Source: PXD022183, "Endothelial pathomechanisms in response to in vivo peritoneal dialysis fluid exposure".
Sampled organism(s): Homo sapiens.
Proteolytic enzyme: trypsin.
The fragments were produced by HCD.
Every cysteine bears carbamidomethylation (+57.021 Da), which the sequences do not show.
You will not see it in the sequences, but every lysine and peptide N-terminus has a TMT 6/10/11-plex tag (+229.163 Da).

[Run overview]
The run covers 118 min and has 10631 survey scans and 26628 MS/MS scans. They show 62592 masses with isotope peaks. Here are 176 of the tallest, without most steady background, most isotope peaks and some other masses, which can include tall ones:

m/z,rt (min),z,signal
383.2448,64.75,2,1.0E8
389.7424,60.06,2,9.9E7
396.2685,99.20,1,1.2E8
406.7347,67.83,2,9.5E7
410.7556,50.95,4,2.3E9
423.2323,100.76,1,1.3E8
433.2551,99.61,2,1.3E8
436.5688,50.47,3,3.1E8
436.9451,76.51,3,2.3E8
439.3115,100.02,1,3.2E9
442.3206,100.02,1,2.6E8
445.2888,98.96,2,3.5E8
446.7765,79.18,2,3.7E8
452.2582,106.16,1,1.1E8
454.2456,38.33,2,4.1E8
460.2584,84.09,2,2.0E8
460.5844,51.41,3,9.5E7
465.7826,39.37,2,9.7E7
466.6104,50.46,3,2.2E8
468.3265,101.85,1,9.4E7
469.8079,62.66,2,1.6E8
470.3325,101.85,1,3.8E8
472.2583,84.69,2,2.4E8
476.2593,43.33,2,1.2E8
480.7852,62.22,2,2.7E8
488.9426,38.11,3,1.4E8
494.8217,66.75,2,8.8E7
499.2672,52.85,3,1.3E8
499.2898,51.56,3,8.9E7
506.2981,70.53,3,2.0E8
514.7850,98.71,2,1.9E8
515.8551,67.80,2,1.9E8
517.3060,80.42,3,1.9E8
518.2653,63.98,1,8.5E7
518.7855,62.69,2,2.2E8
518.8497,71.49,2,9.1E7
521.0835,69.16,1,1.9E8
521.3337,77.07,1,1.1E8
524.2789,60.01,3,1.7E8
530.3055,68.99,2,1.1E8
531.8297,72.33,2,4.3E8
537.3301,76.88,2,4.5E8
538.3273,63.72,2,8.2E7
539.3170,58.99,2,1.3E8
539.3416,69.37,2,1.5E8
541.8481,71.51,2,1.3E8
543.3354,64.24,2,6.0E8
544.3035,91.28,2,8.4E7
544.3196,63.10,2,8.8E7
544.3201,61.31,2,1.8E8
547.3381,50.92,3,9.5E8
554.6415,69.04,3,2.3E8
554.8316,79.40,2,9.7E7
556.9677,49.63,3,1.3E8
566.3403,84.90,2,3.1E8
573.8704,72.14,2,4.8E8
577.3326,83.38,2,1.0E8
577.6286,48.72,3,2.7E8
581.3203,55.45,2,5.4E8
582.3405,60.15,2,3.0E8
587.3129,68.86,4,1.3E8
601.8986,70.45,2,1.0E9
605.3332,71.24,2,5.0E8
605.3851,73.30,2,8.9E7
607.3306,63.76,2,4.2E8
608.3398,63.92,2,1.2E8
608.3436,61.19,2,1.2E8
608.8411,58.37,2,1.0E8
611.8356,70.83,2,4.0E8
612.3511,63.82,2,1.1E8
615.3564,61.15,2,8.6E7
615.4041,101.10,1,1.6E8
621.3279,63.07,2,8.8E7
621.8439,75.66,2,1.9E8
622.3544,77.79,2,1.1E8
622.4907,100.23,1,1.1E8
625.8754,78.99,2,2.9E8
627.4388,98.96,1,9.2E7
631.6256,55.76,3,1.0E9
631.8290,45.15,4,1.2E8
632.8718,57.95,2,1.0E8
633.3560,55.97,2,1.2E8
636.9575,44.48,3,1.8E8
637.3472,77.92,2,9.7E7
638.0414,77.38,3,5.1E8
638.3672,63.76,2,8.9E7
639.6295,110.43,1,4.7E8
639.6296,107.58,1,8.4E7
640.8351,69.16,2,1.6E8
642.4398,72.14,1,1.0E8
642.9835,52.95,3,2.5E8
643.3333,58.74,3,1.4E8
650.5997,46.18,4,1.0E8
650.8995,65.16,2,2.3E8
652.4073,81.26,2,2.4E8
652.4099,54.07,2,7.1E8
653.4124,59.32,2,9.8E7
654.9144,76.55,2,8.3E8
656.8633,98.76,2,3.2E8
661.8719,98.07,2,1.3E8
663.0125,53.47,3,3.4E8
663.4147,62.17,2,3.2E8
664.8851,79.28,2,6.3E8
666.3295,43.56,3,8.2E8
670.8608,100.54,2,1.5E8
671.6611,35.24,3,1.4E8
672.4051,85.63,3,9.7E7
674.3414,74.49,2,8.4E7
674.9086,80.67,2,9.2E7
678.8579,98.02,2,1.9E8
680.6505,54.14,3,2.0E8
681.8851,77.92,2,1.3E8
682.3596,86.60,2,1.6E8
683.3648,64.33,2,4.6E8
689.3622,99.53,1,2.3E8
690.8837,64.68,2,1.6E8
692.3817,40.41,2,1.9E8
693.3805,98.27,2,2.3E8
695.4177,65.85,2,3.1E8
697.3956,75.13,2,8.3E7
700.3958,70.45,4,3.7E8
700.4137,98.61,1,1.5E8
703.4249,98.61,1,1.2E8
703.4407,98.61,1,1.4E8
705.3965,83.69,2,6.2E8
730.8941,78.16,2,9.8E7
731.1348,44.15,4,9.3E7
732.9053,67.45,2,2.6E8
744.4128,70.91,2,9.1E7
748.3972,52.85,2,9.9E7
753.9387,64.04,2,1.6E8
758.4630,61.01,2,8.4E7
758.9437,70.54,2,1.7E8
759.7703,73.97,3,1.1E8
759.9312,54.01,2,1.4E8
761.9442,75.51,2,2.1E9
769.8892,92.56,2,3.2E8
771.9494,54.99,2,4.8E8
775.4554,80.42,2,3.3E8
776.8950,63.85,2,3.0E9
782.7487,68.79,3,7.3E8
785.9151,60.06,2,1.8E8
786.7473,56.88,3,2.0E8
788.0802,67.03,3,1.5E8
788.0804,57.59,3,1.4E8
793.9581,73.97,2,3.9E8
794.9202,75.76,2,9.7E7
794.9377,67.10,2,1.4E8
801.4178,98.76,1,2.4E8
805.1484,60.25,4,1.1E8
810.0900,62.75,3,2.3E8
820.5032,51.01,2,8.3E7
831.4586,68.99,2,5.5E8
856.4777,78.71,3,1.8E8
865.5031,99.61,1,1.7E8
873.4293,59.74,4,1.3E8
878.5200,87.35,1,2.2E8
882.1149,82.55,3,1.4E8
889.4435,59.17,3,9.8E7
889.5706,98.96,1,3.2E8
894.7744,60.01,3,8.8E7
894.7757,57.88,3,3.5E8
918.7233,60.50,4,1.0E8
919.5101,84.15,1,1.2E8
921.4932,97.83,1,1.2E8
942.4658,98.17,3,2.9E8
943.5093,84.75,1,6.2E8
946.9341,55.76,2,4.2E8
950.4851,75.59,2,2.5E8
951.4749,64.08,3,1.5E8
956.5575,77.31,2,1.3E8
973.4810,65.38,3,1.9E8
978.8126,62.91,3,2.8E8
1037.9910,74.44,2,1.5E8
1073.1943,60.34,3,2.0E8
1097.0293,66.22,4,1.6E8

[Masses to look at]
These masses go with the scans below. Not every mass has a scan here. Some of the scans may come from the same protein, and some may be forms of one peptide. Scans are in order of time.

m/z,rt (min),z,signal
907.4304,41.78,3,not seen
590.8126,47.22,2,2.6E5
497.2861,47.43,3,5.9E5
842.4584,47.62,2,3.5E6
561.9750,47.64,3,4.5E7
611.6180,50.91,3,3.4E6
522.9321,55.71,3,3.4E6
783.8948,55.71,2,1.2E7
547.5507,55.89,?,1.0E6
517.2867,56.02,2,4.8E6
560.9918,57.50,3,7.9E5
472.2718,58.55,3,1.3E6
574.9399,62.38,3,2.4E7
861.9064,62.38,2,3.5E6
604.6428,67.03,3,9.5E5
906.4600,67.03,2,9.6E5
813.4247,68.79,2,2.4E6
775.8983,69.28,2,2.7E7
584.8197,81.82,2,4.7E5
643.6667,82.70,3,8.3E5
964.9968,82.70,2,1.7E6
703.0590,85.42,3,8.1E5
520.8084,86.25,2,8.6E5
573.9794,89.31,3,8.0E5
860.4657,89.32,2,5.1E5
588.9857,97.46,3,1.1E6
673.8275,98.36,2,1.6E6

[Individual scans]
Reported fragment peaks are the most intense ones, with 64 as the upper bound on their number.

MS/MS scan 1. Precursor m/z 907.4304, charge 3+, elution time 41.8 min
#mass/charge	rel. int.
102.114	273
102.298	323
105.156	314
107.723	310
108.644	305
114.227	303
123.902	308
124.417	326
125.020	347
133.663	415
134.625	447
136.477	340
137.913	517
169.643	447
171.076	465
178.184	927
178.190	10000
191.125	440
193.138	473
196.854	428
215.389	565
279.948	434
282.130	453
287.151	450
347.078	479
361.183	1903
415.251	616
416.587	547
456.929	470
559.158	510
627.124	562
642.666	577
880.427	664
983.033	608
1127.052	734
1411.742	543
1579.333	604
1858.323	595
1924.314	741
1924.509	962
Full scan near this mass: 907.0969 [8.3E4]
Putative peptide: unassigned

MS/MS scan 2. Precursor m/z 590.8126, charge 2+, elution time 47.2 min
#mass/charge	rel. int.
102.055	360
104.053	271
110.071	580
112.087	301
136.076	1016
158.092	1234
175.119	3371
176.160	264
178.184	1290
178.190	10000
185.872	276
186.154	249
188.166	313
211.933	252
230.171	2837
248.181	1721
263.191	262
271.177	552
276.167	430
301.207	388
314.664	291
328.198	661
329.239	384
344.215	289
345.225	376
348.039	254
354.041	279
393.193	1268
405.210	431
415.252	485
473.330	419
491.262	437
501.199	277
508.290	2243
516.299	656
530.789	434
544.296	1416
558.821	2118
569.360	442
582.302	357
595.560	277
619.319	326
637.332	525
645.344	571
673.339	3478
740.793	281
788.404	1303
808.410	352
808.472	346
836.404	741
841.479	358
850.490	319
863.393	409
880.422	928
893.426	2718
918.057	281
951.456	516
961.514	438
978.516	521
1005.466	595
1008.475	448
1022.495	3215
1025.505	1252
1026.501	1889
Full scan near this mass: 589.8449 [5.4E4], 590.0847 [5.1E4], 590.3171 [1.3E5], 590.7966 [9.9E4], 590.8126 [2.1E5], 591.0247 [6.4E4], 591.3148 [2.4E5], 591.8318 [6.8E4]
Putative peptide: ANEEYGLR
P(correct): 99%
Protein: Tight junction protein 2 (TJP2, Q9UDY2)
Peak labels:
175.119,y1
345.225,y3
508.290,y4
637.332,y5
880.422,y7
301.207,b1
415.252,b2
544.296,b3
673.339,b4
836.404,b5
893.426,b6
158.092,y1-NH3
271.177,y2-NH3
328.198,y3-NH3
491.262,y4-NH3
619.319,y5-H2O
863.393,y7-NH3
516.299,a3
645.344,a4
808.410,a5
582.302,precursor-NH3^2
102.055,E immonium
112.087,R-NH3 immonium
136.076,Y immonium
230.171,intact tag

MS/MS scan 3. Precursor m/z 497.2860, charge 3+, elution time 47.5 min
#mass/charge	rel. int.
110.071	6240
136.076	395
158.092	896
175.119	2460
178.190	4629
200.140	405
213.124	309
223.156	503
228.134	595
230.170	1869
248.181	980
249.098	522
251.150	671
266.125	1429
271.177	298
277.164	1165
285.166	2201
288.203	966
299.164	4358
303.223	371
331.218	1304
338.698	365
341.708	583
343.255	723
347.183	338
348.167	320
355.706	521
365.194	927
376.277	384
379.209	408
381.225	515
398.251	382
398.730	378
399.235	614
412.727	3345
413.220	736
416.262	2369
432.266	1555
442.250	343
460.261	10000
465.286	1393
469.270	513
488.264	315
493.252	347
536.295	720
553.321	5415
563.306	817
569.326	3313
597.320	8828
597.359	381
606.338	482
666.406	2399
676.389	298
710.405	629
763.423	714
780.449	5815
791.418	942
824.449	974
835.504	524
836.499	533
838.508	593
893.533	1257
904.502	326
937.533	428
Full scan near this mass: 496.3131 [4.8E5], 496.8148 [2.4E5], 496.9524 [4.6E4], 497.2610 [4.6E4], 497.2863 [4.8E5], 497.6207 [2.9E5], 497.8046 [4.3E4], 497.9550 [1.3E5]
Putative peptide: TEHINIHQLR
P(correct): 99%
Protein: Hematopoietic lineage cell-specific protein (HCLS1, P14317)
Peak labels:
175.119,y1
288.203,y2
416.262,y3
553.321,y4
277.164,y4^2
666.406,y5
780.449,y6
893.533,y7
331.218,b1
460.261,b2
597.320,b3
299.164,b3^2
710.405,b4
355.706,b4^2
824.449,b5
412.727,b5^2
937.533,b6
469.270,b6^2
158.092,y1-NH3
271.177,y2-NH3
398.251,y3-H2O
399.235,y3-NH3
536.295,y4-NH3
763.423,y6-NH3
442.250,b2-H2O
303.223,a1
432.266,a2
569.326,a3
200.140,int(IN-CO)
223.156,int(HI-CO)
228.134,int(IN)
251.150,int(HI)
266.125,int(HQ)
365.194,int(HIN)
379.209,int(IHQ)
493.252,int(NIHQ)
110.071,H immonium
230.170,intact tag

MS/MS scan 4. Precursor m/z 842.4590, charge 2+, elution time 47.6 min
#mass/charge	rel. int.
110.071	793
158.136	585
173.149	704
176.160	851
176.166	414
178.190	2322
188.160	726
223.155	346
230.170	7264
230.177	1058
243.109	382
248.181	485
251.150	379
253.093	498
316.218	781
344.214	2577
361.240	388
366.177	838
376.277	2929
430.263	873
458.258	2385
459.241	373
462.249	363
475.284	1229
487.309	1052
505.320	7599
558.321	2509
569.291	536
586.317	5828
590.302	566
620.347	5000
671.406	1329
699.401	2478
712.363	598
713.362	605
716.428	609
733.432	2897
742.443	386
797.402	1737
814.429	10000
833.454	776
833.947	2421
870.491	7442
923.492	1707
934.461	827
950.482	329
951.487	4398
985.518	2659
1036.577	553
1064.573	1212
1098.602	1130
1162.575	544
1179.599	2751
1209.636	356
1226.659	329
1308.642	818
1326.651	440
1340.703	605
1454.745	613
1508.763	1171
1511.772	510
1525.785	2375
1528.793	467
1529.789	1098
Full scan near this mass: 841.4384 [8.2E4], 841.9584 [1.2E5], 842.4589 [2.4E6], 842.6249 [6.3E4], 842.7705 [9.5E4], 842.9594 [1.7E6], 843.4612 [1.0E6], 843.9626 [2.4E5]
Putative peptide: NNQIDHIDEK
P(correct): 99%
Protein: Lumican (LUM, P51884)
Peak labels:
376.277,y1
505.320,y2
620.347,y3
733.432,y4
870.491,y5
985.518,y6
1098.602,y7
1226.659,y8
1340.703,y9
344.214,b1
458.258,b2
586.317,b3
699.401,b4
814.429,b5
951.487,b6
1064.573,b7
1179.599,b8
590.302,b8^2
1308.642,b9
487.309,y2-H2O
1209.636,y8-NH3
569.291,b3-NH3
797.402,b5-NH3
934.461,b6-NH3
1162.575,b8-NH3
316.218,a1
430.263,a2
558.321,a3
671.406,a4
923.492,a6
1036.577,a7
833.454,precursor-H2O^2
833.947,precursor-NH3^2
223.155,int(HI-CO)
243.109,int(NQ)
251.150,int(HI)
253.093,int(DH)
366.177,int(IDH)
110.071,H immonium
230.170,intact tag

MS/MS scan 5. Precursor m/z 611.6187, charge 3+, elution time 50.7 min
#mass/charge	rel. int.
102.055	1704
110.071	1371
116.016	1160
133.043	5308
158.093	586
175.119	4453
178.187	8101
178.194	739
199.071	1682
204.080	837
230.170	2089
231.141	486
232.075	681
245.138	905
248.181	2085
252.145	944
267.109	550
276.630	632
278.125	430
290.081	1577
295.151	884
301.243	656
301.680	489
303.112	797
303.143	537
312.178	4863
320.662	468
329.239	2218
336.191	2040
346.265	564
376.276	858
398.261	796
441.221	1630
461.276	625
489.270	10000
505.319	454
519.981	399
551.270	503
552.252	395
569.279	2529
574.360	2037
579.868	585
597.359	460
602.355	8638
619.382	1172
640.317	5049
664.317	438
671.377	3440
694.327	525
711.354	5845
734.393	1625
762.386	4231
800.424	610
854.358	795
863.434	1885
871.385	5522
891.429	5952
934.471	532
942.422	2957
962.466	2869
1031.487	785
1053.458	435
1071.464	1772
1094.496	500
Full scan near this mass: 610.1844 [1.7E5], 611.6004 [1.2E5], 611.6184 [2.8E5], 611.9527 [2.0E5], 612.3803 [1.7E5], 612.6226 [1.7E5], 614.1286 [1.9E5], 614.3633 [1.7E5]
Putative peptide: VCLCEACAAQEHR
P(correct): 99%
Protein: E3 ubiquitin-protein ligase TRIM47 (TRIM47, Q96LD4)
Peak labels:
175.119,y1
312.178,y2
441.221,y3
569.279,y4
640.317,y5
320.662,y5^2
711.354,y6
871.385,y7
942.422,y8
1071.464,y9
329.239,b1
489.270,b2
602.355,b3
762.386,b4
891.429,b5
962.466,b6
158.093,y1-NH3
295.151,y2-NH3
551.270,y4-H2O
552.252,y4-NH3
276.630,y4-NH3^2
694.327,y6-NH3
854.358,y7-NH3
1053.458,y9-H2O
301.243,a1
461.276,a2
574.360,a3
734.393,a4
863.434,a5
934.471,a6
204.080,int(AC-CO)
232.075,int(AC)
267.109,int(EH)
290.081,int(CE)
303.112,int(ACA)
102.055,E immonium
110.071,H immonium
133.043,C(cam) immonium
230.170,intact tag

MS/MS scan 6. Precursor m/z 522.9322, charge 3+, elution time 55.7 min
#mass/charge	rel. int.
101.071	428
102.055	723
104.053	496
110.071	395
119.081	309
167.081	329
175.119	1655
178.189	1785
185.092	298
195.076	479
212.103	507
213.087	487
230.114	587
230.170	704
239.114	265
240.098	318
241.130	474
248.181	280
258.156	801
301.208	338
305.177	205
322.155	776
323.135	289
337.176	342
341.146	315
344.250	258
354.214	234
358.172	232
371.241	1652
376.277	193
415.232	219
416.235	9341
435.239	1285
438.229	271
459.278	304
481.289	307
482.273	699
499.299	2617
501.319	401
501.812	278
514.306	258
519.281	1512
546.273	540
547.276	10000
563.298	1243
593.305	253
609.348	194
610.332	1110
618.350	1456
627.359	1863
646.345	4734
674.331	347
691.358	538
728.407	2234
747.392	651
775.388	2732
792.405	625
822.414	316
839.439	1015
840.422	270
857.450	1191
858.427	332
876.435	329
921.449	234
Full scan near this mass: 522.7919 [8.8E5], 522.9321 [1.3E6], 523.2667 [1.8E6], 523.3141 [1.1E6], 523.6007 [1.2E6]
Putative peptide: ADMVETQQLM(+15.99)R
P(correct): 99%
Protein: EH domain-containing protein 2 (EHD2, Q9NZN4)
Peak labels:
175.119,y1
322.155,y2
435.239,y3
563.298,y4
691.358,y5
792.405,y6
921.449,y7
301.208,b1
416.235,b2
547.276,b3
646.345,b4
775.388,b5
876.435,b6
258.156,y2-CH4SO
371.241,y3-CH4SO
499.299,y4-CH4SO
546.273,y4-NH3
627.359,y5-CH4SO
674.331,y5-NH3
728.407,y6-CH4SO
857.450,y7-CH4SO
858.427,b6-H2O
519.281,a3
618.350,a4
747.392,a5
212.103,int(TQ-H2O)
230.114,int(TQ)
358.172,int(TQQ)
101.071,Q immonium
102.055,E immonium
104.053,M immonium
230.170,intact tag

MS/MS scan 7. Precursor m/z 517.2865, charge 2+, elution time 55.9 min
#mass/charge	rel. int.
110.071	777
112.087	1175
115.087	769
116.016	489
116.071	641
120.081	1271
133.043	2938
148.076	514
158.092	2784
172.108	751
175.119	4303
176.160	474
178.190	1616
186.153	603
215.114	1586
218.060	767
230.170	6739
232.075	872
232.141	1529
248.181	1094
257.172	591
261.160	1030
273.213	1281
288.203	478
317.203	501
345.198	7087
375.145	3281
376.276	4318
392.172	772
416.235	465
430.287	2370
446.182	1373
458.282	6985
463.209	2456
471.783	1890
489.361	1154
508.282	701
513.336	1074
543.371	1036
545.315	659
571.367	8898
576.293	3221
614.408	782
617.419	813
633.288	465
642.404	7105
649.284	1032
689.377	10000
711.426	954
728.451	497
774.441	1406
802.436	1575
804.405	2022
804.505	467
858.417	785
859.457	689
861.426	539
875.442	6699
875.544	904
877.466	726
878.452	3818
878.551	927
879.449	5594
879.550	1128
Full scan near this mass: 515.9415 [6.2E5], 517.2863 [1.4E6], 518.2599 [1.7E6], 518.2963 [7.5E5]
Putative peptide: DILACGR
P(correct): 99%
Protein: Tight junction protein 2 (TJP2, Q9UDY2)
Peak labels:
175.119,y1
232.141,y2
392.172,y3
463.209,y4
576.293,y5
689.377,y6
345.198,b1
458.282,b2
571.367,b3
642.404,b4
802.436,b5
859.457,b6
158.092,y1-NH3
215.114,y2-NH3
375.145,y3-NH3
446.182,y4-NH3
317.203,a1
430.287,a2
543.371,a3
614.408,a4
774.441,a5
508.282,precursor-H2O^2
218.060,int(CG)
232.075,int(AC)
112.087,R-NH3 immonium
133.043,C(cam) immonium
230.170,intact tag

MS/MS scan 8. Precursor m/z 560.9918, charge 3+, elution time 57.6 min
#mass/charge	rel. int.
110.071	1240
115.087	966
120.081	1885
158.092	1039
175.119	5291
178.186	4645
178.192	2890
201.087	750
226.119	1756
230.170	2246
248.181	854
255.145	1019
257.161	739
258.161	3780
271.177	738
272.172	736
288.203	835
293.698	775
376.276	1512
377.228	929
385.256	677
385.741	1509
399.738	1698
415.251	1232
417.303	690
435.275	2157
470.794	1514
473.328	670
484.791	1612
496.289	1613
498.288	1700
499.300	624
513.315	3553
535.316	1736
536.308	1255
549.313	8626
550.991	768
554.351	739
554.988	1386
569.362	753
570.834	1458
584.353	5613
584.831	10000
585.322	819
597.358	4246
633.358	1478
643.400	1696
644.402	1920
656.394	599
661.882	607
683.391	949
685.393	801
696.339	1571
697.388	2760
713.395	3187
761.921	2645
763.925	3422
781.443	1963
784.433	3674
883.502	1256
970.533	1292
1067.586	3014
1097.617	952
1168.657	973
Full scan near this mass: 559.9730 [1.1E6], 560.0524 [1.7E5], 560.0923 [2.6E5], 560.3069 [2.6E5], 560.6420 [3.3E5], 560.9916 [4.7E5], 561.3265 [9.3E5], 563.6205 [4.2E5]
Putative peptide: ERVPSVAEAPQLR
P(correct): 99%
Protein: KN motif and ankyrin repeat domain-containing protein 2 (KANK2, Q63ZY3)
Peak labels:
175.119,y1
288.203,y2
513.315,y4
257.161,y4^2
584.353,y5
713.395,y6
784.433,y7
883.502,y8
970.533,y9
1067.586,y10
661.882,y12^2
258.161,b2^2
399.738,b5^2
484.791,b7^2
1097.617,b8
549.313,b8^2
1168.657,b9
584.831,b9^2
633.358,b10^2
697.388,b11^2
158.092,y1-NH3
271.177,y2-NH3
496.289,y4-NH3
498.288,b2-NH3
597.358,b3-NH3
781.443,b5-NH3
554.988,precursor-H2O^3
201.087,int(AE)
226.119,int(PQ)
230.170,intact tag

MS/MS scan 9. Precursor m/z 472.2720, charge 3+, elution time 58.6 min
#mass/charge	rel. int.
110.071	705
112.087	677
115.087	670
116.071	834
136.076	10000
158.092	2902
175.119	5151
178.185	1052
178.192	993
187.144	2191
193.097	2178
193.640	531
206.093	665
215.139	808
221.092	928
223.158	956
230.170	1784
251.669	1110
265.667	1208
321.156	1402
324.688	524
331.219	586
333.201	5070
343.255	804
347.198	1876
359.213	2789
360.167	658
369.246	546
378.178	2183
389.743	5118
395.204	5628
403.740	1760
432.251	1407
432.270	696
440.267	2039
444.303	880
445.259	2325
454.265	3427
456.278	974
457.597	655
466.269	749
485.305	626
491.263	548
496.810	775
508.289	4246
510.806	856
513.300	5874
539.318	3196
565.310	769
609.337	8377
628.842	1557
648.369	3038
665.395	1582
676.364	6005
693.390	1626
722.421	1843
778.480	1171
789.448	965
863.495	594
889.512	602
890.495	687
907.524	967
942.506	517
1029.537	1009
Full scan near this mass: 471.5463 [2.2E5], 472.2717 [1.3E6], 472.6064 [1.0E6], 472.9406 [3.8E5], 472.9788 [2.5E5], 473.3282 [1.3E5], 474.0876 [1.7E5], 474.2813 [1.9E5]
Putative peptide: RSGYITIGYR
P(correct): 99%
Protein: BTB/POZ domain-containing protein KCTD12 (KCTD12, Q96CX2)
Peak labels:
175.119,y1
395.204,y3
508.289,y4
609.337,y5
722.421,y6
942.506,y8
1029.537,y9
193.640,b1^2
265.667,b3^2
693.390,b4
347.198,b4^2
403.740,b5^2
907.524,b6
454.265,b6^2
510.806,b7^2
539.318,b8^2
158.092,y1-NH3
321.156,y2-NH3
378.178,y3-NH3
491.263,y4-NH3
456.278,b2-NH3
513.300,b3-NH3
676.364,b4-NH3
789.448,b5-NH3
889.512,b6-H2O
890.495,b6-NH3
445.259,b6-H2O^2
665.395,a4
466.269,precursor-H2O^3
187.144,int(IT-CO)
193.097,int(GY-CO)
215.139,int(IT)
221.092,int(GY)
112.087,R-NH3 immonium
136.076,Y immonium
230.170,intact tag

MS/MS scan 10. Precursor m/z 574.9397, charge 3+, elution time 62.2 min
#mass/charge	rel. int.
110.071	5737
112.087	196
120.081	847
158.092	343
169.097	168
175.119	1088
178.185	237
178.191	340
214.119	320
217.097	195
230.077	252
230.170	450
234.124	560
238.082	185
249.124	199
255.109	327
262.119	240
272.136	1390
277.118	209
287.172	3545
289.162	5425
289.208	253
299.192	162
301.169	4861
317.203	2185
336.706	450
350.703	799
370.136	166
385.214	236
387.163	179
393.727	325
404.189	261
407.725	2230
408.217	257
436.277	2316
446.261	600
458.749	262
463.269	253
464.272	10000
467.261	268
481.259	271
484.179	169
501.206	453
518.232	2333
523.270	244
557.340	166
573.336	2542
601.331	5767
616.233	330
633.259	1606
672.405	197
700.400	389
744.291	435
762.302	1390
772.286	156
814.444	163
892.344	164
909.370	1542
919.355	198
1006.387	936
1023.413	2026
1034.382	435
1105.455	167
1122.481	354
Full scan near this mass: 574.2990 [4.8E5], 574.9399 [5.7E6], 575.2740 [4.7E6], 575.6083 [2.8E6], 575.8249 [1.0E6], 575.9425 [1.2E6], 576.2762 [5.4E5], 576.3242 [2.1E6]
Putative peptide: SFHVNFEDNDNR
P(correct): 99%
Protein: Carbonic anhydrase 1 (CA1, P00915)
Peak labels:
175.119,y1
289.162,y2
404.189,y3
518.232,y4
633.259,y5
762.302,y6
909.370,y7
1023.413,y8
1122.481,y9
317.203,b1
464.272,b2
601.331,b3
301.169,b3^2
700.400,b4
350.703,b4^2
814.444,b5
407.725,b5^2
481.259,b6^2
158.092,y1-NH3
272.136,y2-NH3
387.163,y3-NH3
501.206,y4-NH3
616.233,y5-NH3
744.291,y6-H2O
892.344,y7-NH3
1006.387,y8-NH3
1105.455,y9-NH3
446.261,b2-H2O
289.208,a1
436.277,a2
573.336,a3
672.405,a4
214.119,int(VN)
230.077,int(DN)
234.124,int(NF-CO)
249.124,int(FE-CO)
262.119,int(NF)
277.118,int(FE)
110.071,H immonium
112.087,R-NH3 immonium
120.081,F immonium
230.170,intact tag

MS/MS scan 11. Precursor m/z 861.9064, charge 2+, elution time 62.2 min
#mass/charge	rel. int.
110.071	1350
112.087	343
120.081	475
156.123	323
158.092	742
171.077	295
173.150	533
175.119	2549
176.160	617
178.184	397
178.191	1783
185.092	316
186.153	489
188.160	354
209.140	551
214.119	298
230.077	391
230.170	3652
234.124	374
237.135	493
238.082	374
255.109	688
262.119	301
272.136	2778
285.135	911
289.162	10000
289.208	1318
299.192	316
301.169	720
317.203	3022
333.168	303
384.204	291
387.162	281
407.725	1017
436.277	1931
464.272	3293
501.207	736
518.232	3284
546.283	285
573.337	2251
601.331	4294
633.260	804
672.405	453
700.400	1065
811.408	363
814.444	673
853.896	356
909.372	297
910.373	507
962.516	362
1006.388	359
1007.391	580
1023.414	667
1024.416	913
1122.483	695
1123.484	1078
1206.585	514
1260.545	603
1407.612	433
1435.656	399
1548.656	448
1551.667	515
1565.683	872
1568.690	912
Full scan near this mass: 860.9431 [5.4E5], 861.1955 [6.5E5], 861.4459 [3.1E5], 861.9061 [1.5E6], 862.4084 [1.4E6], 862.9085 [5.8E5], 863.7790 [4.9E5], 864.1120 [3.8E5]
Same neutral mass as scan 10, in a different charge state and at about the same time. The peaks in common include scan 10's b5, y1, y2, y4, y5, y7, y8 and y9.
Putative peptide: SFHVNFEDNDNR
P(correct): 99%
Protein: Carbonic anhydrase 1 (CA1, P00915)
Peak labels:
175.119,y1
289.162,y2
518.232,y4
633.260,y5
909.372,y7
1023.414,y8
1122.483,y9
317.203,b1
464.272,b2
601.331,b3
700.400,b4
814.444,b5
158.092,y1-NH3
272.136,y2-NH3
387.162,y3-NH3
501.207,y4-NH3
1006.388,y8-NH3
289.208,a1
436.277,a2
573.337,a3
672.405,a4
209.140,int(HV-CO)
214.119,int(VN)
230.077,int(DN)
234.124,int(NF-CO)
237.135,int(HV)
262.119,int(NF)
285.135,int(FH)
384.204,int(FHV)
110.071,H immonium
112.087,R-NH3 immonium
120.081,F immonium
230.170,intact tag

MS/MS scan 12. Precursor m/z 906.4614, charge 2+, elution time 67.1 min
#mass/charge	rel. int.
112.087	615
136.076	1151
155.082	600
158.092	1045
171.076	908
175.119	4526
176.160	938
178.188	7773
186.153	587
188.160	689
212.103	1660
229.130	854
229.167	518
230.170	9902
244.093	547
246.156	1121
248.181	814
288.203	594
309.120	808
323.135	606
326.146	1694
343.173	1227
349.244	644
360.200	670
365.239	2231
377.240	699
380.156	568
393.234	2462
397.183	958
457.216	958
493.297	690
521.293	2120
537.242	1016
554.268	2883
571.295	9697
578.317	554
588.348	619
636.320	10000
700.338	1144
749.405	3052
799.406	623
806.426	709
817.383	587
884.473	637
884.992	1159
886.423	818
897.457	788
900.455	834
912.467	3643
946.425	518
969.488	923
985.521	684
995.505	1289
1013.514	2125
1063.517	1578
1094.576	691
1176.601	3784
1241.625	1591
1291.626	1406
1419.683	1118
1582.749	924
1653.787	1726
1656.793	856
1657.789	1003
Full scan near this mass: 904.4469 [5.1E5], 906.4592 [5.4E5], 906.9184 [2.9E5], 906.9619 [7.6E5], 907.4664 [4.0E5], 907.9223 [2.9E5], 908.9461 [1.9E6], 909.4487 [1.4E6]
Putative peptide: YQDLYTVEPNNAR
P(correct): 99%
Protein: Voltage-dependent calcium channel subunit alpha-2/delta-1 (CACNA2D1, P54289)
Peak labels:
175.119,y1
246.156,y2
360.200,y3
571.295,y5
700.338,y6
799.406,y7
900.455,y8
1063.517,y9
1176.601,y10
1291.626,y11
1419.683,y12
393.234,b1
521.293,b2
636.320,b3
749.405,b4
912.467,b5
1013.514,b6
1241.625,b8
158.092,y1-NH3
229.130,y2-NH3
343.173,y3-NH3
457.216,y4-NH3
554.268,y5-NH3
995.505,b6-H2O
1094.576,b7-H2O
365.239,a1
493.297,a2
884.473,a5
985.521,a6
897.457,precursor-H2O^2
212.103,int(PN)
244.093,int(QD)
326.146,int(PNN)
397.183,int(PNNA)
112.087,R-NH3 immonium
136.076,Y immonium
230.170,intact tag

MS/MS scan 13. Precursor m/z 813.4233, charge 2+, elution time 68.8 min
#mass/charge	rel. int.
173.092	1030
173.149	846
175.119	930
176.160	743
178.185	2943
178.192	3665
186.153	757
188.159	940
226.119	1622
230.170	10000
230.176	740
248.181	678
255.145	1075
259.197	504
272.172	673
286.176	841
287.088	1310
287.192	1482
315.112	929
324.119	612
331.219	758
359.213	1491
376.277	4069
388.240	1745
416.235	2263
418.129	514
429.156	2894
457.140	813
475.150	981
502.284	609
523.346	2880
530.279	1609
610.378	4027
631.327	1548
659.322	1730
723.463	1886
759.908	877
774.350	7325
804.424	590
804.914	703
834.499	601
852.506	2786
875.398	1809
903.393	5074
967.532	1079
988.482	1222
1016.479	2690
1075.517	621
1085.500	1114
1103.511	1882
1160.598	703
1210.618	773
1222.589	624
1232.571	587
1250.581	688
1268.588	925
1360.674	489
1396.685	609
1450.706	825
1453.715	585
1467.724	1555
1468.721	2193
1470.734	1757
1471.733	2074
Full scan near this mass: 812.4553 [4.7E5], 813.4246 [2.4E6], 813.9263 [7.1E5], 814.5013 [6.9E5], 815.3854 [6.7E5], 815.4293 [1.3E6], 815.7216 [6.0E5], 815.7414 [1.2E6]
Putative peptide: GENEDELSFK
P(correct): 99%
Protein: SH3 domain-containing protein 19 (SH3D19, Q5HYK7)
Peak labels:
376.277,y1
523.346,y2
610.378,y3
723.463,y4
852.506,y5
967.532,y6
1210.618,y8
287.192,b1
416.235,b2
530.279,b3
659.322,b4
774.350,b5
903.393,b6
1016.479,b7
1103.511,b8
1250.581,b9
834.499,y5-H2O
1085.500,b8-H2O
1232.571,b9-H2O
259.197,a1
388.240,a2
502.284,a3
631.327,a4
875.398,a6
988.482,a7
1075.517,a8
1222.589,a9
804.424,precursor-H2O^2
804.914,precursor-NH3^2
230.170,intact tag

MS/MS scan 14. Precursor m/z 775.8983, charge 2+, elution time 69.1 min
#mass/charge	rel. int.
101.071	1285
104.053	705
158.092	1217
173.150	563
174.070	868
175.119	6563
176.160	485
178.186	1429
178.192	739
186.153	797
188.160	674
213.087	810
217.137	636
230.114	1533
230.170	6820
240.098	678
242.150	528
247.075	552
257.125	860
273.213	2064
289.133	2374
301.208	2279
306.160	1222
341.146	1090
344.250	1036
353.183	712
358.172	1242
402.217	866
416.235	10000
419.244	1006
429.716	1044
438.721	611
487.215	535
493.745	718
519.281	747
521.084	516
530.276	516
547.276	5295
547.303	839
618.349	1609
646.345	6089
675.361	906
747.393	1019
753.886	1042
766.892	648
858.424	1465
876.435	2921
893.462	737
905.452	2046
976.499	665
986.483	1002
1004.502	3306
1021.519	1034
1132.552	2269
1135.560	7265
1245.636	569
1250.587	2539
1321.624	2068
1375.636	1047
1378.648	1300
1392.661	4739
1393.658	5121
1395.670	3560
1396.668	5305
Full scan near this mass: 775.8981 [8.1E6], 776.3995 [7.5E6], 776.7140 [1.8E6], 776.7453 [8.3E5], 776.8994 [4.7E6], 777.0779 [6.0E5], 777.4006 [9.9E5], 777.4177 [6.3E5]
Compared with scan 6, the neutral mass is about 15.99 Da lighter. The peaks in common include scan 6's b1, b2, b3, b4, b6 and y1. Shifted by that mass: scan 6's y2 to 306.160, y3 to 419.244, y4 to 547.303, y5 to 675.361, y7 to 905.452.
Putative peptide: ADMVETQQLMR
P(correct): 98%
Protein: EH domain-containing protein 2 (EHD2, Q9NZN4)
Peak labels:
175.119,y1
306.160,y2
419.244,y3
547.303,y4
675.361,y5
905.452,y7
1135.560,y9
1250.587,y10
301.208,b1
416.235,b2
547.276,b3
646.345,b4
876.435,b6
1004.502,b7
1132.552,b8
1245.636,b9
158.092,y1-NH3
289.133,y2-NH3
402.217,y3-NH3
530.276,y4-NH3
858.424,b6-H2O
986.483,b7-H2O
273.213,a1
519.281,a3
618.349,a4
976.499,a7
766.892,precursor-H2O^2
230.114,int(TQ)
242.150,int(QL)
247.075,int(DM)
257.125,int(QQ)
358.172,int(TQQ)
487.215,int(ETQQ)
101.071,Q immonium
104.053,M immonium
230.170,intact tag

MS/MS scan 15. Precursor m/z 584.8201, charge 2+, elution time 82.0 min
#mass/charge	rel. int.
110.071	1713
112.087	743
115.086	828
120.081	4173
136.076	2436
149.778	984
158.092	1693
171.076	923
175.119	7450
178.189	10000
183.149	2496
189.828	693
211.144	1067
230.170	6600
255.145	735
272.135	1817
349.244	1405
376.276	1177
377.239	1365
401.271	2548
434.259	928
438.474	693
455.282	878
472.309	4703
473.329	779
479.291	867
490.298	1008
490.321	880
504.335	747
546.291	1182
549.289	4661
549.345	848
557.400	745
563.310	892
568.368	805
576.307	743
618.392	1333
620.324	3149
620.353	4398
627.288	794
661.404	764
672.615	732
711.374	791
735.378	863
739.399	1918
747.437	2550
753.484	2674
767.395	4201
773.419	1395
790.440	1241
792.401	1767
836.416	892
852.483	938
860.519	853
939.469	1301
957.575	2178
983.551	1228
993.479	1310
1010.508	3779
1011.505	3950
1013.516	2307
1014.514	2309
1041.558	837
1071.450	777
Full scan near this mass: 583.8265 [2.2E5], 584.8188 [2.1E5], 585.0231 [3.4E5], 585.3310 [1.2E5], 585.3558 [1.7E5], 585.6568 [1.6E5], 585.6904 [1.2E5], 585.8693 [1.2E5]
Putative peptide: FGN(+0.98)AFLNR
P(correct): 99%
Protein: EH domain-containing protein 1 (EHD1, Q9H4M9) (or a close relative)
Peak labels:
175.119,y1
620.353,y5
735.378,y6
792.401,y7
377.239,b1
434.259,b2
549.289,b3
620.324,b4
767.395,b5
158.092,y1-NH3
272.135,y2-NH3
349.244,a1
739.399,a5
576.307,precursor-NH3^2
112.087,R-NH3 immonium
120.081,F immonium
230.170,intact tag

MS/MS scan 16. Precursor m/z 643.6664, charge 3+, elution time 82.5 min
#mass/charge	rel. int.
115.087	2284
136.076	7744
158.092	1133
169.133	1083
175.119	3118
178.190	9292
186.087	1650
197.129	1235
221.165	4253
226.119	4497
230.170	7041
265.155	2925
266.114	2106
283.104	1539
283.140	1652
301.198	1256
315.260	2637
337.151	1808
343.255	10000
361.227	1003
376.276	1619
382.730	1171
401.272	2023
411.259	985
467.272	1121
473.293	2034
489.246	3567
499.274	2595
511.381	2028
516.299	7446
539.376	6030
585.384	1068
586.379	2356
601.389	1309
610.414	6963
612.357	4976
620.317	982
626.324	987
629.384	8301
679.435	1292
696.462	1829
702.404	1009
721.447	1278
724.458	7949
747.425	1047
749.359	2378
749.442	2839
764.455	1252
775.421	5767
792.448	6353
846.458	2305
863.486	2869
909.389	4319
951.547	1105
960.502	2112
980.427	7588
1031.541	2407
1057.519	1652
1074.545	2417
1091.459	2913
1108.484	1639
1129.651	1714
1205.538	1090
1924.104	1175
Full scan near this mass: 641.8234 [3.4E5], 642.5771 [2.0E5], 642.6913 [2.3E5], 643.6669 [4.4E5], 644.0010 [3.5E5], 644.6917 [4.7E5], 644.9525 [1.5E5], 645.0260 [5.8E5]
Putative peptide: LPVANPQACENW(+31.99)LR
P(correct): 85%
Alternatives: something else, 15%
Protein: Complement C1r subcomponent (C1R, P00736)
Peak labels:
175.119,y1
620.317,y4
749.359,y5
909.389,y6
980.427,y7
1108.484,y8
1205.538,y9
343.255,b1
539.376,b3
610.414,b4
724.458,b5
158.092,y1-NH3
489.246,y3-NH3
1091.459,y8-NH3
315.260,a1
511.381,a3
696.462,a5
283.140,int(ANP)
230.170,intact tag

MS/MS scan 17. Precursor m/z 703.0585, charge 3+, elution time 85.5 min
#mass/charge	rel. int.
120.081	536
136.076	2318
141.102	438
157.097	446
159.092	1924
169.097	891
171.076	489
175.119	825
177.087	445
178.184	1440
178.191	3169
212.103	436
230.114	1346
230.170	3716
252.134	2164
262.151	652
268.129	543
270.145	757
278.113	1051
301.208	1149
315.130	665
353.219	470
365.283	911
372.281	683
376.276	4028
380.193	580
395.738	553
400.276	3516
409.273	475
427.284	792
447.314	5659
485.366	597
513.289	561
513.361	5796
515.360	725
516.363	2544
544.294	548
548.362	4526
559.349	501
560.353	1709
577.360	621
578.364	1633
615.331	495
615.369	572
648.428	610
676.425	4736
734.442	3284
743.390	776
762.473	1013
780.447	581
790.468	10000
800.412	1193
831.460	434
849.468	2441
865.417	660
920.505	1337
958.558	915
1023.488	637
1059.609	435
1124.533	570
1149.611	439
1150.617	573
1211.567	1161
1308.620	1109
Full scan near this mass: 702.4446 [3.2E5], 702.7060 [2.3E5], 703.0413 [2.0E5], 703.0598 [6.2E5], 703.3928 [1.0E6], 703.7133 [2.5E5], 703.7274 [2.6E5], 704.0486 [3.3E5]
Putative peptide: AVIYNPATQADWTAK
P(correct): 99%
Protein: Myosin-10 (MYH10, P35580)
Peak labels:
376.276,y1
447.314,y2
548.362,y3
734.442,y4
849.468,y5
920.505,y6
1149.611,y8
301.208,b1
400.276,b2
513.361,b3
676.425,b4
790.468,b5
958.558,b7
1059.609,b8
831.460,y5-H2O
372.281,a2
485.366,a3
648.428,a4
762.473,a5
141.102,int(PA-CO)
169.097,int(PA)
212.103,int(NP)
230.114,int(TQ)
252.134,int(PAT-H2O)
270.145,int(PAT)
278.113,int(YN)
315.130,int(QAD)
136.076,Y immonium
159.092,W immonium
230.170,intact tag
1150.617,y8 iso1

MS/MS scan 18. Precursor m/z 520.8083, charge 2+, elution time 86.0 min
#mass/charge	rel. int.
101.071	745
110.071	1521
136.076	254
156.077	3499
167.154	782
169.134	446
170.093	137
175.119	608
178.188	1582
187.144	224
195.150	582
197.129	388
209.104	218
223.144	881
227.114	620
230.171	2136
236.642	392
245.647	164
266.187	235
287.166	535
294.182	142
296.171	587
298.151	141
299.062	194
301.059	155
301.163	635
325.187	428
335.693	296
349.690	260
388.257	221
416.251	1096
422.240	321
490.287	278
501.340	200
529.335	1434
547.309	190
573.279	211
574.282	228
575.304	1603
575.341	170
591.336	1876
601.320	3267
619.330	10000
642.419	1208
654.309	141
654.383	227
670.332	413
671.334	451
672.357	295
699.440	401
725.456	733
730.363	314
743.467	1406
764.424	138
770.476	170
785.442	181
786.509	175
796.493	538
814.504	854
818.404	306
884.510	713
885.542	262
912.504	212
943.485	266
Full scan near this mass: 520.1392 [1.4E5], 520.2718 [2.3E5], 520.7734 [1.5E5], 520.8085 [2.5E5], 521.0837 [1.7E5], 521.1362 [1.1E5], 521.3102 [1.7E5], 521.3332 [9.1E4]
Putative peptide: WILTAAH
P(correct): 95%
Protein: Complement C1r subcomponent (C1R, P00736) (or a close relative)
Peak labels:
156.077,y1
227.114,y2
298.151,y3
416.251,b1
529.335,b2
642.419,b3
743.467,b4
814.504,b5
885.542,b6
209.104,y2-H2O
725.456,b4-H2O
796.493,b5-H2O
388.257,a1
501.340,a2
786.509,a5
110.071,H immonium
230.171,intact tag

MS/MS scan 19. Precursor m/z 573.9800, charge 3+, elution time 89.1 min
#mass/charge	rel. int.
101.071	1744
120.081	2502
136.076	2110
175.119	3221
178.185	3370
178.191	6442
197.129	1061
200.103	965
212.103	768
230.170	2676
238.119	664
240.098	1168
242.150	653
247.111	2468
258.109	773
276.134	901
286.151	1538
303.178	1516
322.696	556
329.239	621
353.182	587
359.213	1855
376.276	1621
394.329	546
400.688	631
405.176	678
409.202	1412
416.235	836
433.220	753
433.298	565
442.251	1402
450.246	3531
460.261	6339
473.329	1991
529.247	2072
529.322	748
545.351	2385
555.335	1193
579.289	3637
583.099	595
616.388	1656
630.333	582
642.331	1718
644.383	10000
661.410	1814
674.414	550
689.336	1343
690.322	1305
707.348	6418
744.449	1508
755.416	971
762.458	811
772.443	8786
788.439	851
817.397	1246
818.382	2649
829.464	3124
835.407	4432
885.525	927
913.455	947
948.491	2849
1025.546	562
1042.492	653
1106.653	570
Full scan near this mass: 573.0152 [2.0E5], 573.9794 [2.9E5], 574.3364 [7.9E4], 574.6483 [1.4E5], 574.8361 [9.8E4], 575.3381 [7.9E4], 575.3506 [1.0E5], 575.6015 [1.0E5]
Putative peptide: ETLAQLQQEFQR
P(correct): 99%
Protein: Prefoldin subunit 6 (PFDN6, O15212)
Peak labels:
175.119,y1
303.178,y2
450.246,y3
579.289,y4
707.348,y5
835.407,y6
948.491,y7
359.213,b1
460.261,b2
644.383,b4
772.443,b5
885.525,b6
286.151,y2-NH3
433.220,y3-NH3
689.336,y5-H2O
690.322,y5-NH3
817.397,y6-H2O
818.382,y6-NH3
409.202,y6-H2O^2
442.251,b2-H2O
555.335,b3-H2O
755.416,b5-NH3
545.351,a3
616.388,a4
744.449,a5
200.103,int(AQ)
240.098,int(QE-H2O)
242.150,int(QL)
258.109,int(QE)
276.134,int(FQ)
405.176,int(QEF)
101.071,Q immonium
120.081,F immonium
230.170,intact tag

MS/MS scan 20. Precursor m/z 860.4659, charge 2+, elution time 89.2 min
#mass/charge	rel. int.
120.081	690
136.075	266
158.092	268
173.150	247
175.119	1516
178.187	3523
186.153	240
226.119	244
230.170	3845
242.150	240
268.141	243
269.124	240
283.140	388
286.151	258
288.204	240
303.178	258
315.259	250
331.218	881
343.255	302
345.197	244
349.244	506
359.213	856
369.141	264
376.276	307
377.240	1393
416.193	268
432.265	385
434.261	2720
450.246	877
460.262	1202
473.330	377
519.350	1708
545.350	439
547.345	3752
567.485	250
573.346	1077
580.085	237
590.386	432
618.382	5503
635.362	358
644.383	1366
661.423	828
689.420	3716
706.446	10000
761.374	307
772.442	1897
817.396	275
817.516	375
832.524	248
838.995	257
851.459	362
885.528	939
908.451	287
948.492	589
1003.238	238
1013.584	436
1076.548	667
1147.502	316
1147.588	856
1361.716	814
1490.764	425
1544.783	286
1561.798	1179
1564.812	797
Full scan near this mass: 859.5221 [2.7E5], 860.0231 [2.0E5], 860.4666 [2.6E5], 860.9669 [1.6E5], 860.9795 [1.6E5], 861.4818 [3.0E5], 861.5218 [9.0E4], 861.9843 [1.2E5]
The same neutral mass as scan 19, in a different charge state and at about the same time. Shared peaks include that scan's b2, b4, b5, b6, y1, y2, y3 and y7.
Putative peptide: ETLAQLQQEFQR
P(correct): 99%
Protein: Prefoldin subunit 6 (PFDN6, O15212)
Peak labels:
175.119,y1
303.178,y2
450.246,y3
948.492,y7
1076.548,y8
1147.588,y9
1361.716,y11
359.213,b1
460.262,b2
573.346,b3
644.383,b4
772.442,b5
885.528,b6
1013.584,b7
158.092,y1-NH3
286.151,y2-NH3
817.396,y6-H2O
331.218,a1
432.265,a2
545.350,a3
851.459,precursor-H2O^2
120.081,F immonium
230.170,intact tag

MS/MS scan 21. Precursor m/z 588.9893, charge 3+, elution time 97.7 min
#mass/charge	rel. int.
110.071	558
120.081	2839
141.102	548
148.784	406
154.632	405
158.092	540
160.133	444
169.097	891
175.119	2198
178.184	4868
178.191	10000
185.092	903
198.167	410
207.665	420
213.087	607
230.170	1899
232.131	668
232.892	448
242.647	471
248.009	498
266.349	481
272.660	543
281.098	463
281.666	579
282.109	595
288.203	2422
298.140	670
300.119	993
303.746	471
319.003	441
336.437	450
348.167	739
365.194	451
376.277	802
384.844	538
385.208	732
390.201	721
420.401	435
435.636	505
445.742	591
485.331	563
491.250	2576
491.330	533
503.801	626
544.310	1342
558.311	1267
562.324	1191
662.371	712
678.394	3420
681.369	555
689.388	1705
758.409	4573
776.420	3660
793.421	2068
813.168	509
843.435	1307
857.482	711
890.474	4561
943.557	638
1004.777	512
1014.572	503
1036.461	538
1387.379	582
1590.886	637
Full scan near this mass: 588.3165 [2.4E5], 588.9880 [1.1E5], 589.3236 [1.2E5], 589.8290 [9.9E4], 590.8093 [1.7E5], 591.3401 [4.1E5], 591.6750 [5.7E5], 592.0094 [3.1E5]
Putative peptide: CTVVSVPDSLLW(+3.99)R
P(correct): 90%
Protein: BTB/POZ domain-containing protein KCTD12 (KCTD12, Q96CX2)
Peak labels:
175.119,y1
365.194,y2
678.394,y5
793.421,y6
890.474,y7
445.742,y7^2
390.201,b1
491.250,b2
689.388,b4
776.420,b5
158.092,y1-NH3
348.167,y2-NH3
758.409,b5-H2O
857.482,b6-H2O
562.324,a3
282.109,int(PDS-H2O)
300.119,int(PDS)
230.170,intact tag

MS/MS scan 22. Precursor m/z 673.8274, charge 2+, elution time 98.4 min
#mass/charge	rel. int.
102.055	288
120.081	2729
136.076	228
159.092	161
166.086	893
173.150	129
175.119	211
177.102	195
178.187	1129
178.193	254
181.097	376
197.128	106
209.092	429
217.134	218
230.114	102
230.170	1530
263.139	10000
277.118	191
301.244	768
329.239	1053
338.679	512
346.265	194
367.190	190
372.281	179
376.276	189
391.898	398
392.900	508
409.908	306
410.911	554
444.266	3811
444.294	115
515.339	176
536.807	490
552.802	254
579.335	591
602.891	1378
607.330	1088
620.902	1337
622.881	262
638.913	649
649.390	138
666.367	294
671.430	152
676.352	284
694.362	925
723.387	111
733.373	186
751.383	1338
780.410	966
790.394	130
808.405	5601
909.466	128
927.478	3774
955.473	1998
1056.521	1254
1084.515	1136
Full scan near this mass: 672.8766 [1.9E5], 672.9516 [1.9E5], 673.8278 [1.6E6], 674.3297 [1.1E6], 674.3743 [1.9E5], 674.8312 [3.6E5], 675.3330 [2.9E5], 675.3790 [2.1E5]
Putative peptide: VDYSGGFEPF
P(correct): 99%
Protein: Double-strand break repair protein MRE11 (MRE11, P49959)
Peak labels:
166.086,y1
263.139,y2
329.239,b1
444.266,b2
607.330,b3
694.362,b4
751.383,b5
808.405,b6
955.473,b7
1084.515,b8
676.352,b4-H2O
733.373,b5-H2O
790.394,b6-H2O
301.244,a1
579.335,a3
666.367,a4
723.387,a5
780.410,a6
927.478,a7
1056.521,a8
277.118,int(FE)
102.055,E immonium
120.081,F immonium
136.076,Y immonium
230.170,intact tag

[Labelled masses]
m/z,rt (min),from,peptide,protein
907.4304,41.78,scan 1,unassigned,-
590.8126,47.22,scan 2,ANEEYGLR,TJP2
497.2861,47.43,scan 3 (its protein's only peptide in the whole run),TEHINIHQLR,HCLS1 (rests on one peptide)
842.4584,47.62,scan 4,NNQIDHIDEK,LUM
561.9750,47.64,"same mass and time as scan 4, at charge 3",NNQIDHIDEK,LUM
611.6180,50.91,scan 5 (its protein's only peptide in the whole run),VCLCEACAAQEHR,TRIM47 (rests on one peptide)
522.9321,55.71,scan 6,ADMVETQQLM(+15.99)R,EHD2
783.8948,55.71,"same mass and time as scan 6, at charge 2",ADMVETQQLM(+15.99)R,EHD2
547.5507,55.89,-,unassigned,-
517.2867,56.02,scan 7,DILACGR,TJP2
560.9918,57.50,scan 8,ERVPSVAEAPQLR,KANK2
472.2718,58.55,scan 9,RSGYITIGYR,KCTD12
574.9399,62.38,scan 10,SFHVNFEDNDNR,CA1
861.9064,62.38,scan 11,SFHVNFEDNDNR,CA1
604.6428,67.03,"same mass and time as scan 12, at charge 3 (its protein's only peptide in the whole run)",YQDLYTVEPNNAR,CACNA2D1 (rests on one peptide)
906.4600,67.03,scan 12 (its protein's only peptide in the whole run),YQDLYTVEPNNAR,CACNA2D1 (rests on one peptide)
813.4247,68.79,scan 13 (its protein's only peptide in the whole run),GENEDELSFK,SH3D19 (rests on one peptide)
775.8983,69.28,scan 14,ADMVETQQLMR,EHD2
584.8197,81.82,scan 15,FGN(+0.98)AFLNR,EHD1 (or a close relative)
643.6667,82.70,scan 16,LPVANPQACENW(+31.99)LR,C1R
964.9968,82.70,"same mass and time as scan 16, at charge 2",LPVANPQACENW(+31.99)LR,C1R
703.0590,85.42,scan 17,AVIYNPATQADWTAK,MYH10
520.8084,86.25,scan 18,WILTAAH,C1R (or a close relative)
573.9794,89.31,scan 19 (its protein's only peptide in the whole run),ETLAQLQQEFQR,PFDN6 (rests on one peptide)
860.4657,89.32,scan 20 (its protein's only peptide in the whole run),ETLAQLQQEFQR,PFDN6 (rests on one peptide)
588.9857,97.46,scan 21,CTVVSVPDSLLW(+3.99)R,KCTD12
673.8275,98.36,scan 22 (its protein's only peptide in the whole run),VDYSGGFEPF,MRE11 (rests on one peptide)

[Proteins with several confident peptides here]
- Scans 2 and 7: 2 peptides of Tight junction protein 2 (TJP2, Q9UDY2). These scans cover residues 315-322 and 597-603 of its 1190 residues.
- Scans 9 and 21: 2 peptides of BTB/POZ domain-containing protein KCTD12 (KCTD12, Q96CX2). These scans cover residues 50-62 and 206-215 of its 325 residues.
- Scans 16 and 18: 2 peptides of Complement C1r subcomponent (C1R, P00736). These scans cover residues 496-502 and 612-625 of its 705 residues. 1 of the peptides could also come from a close relative.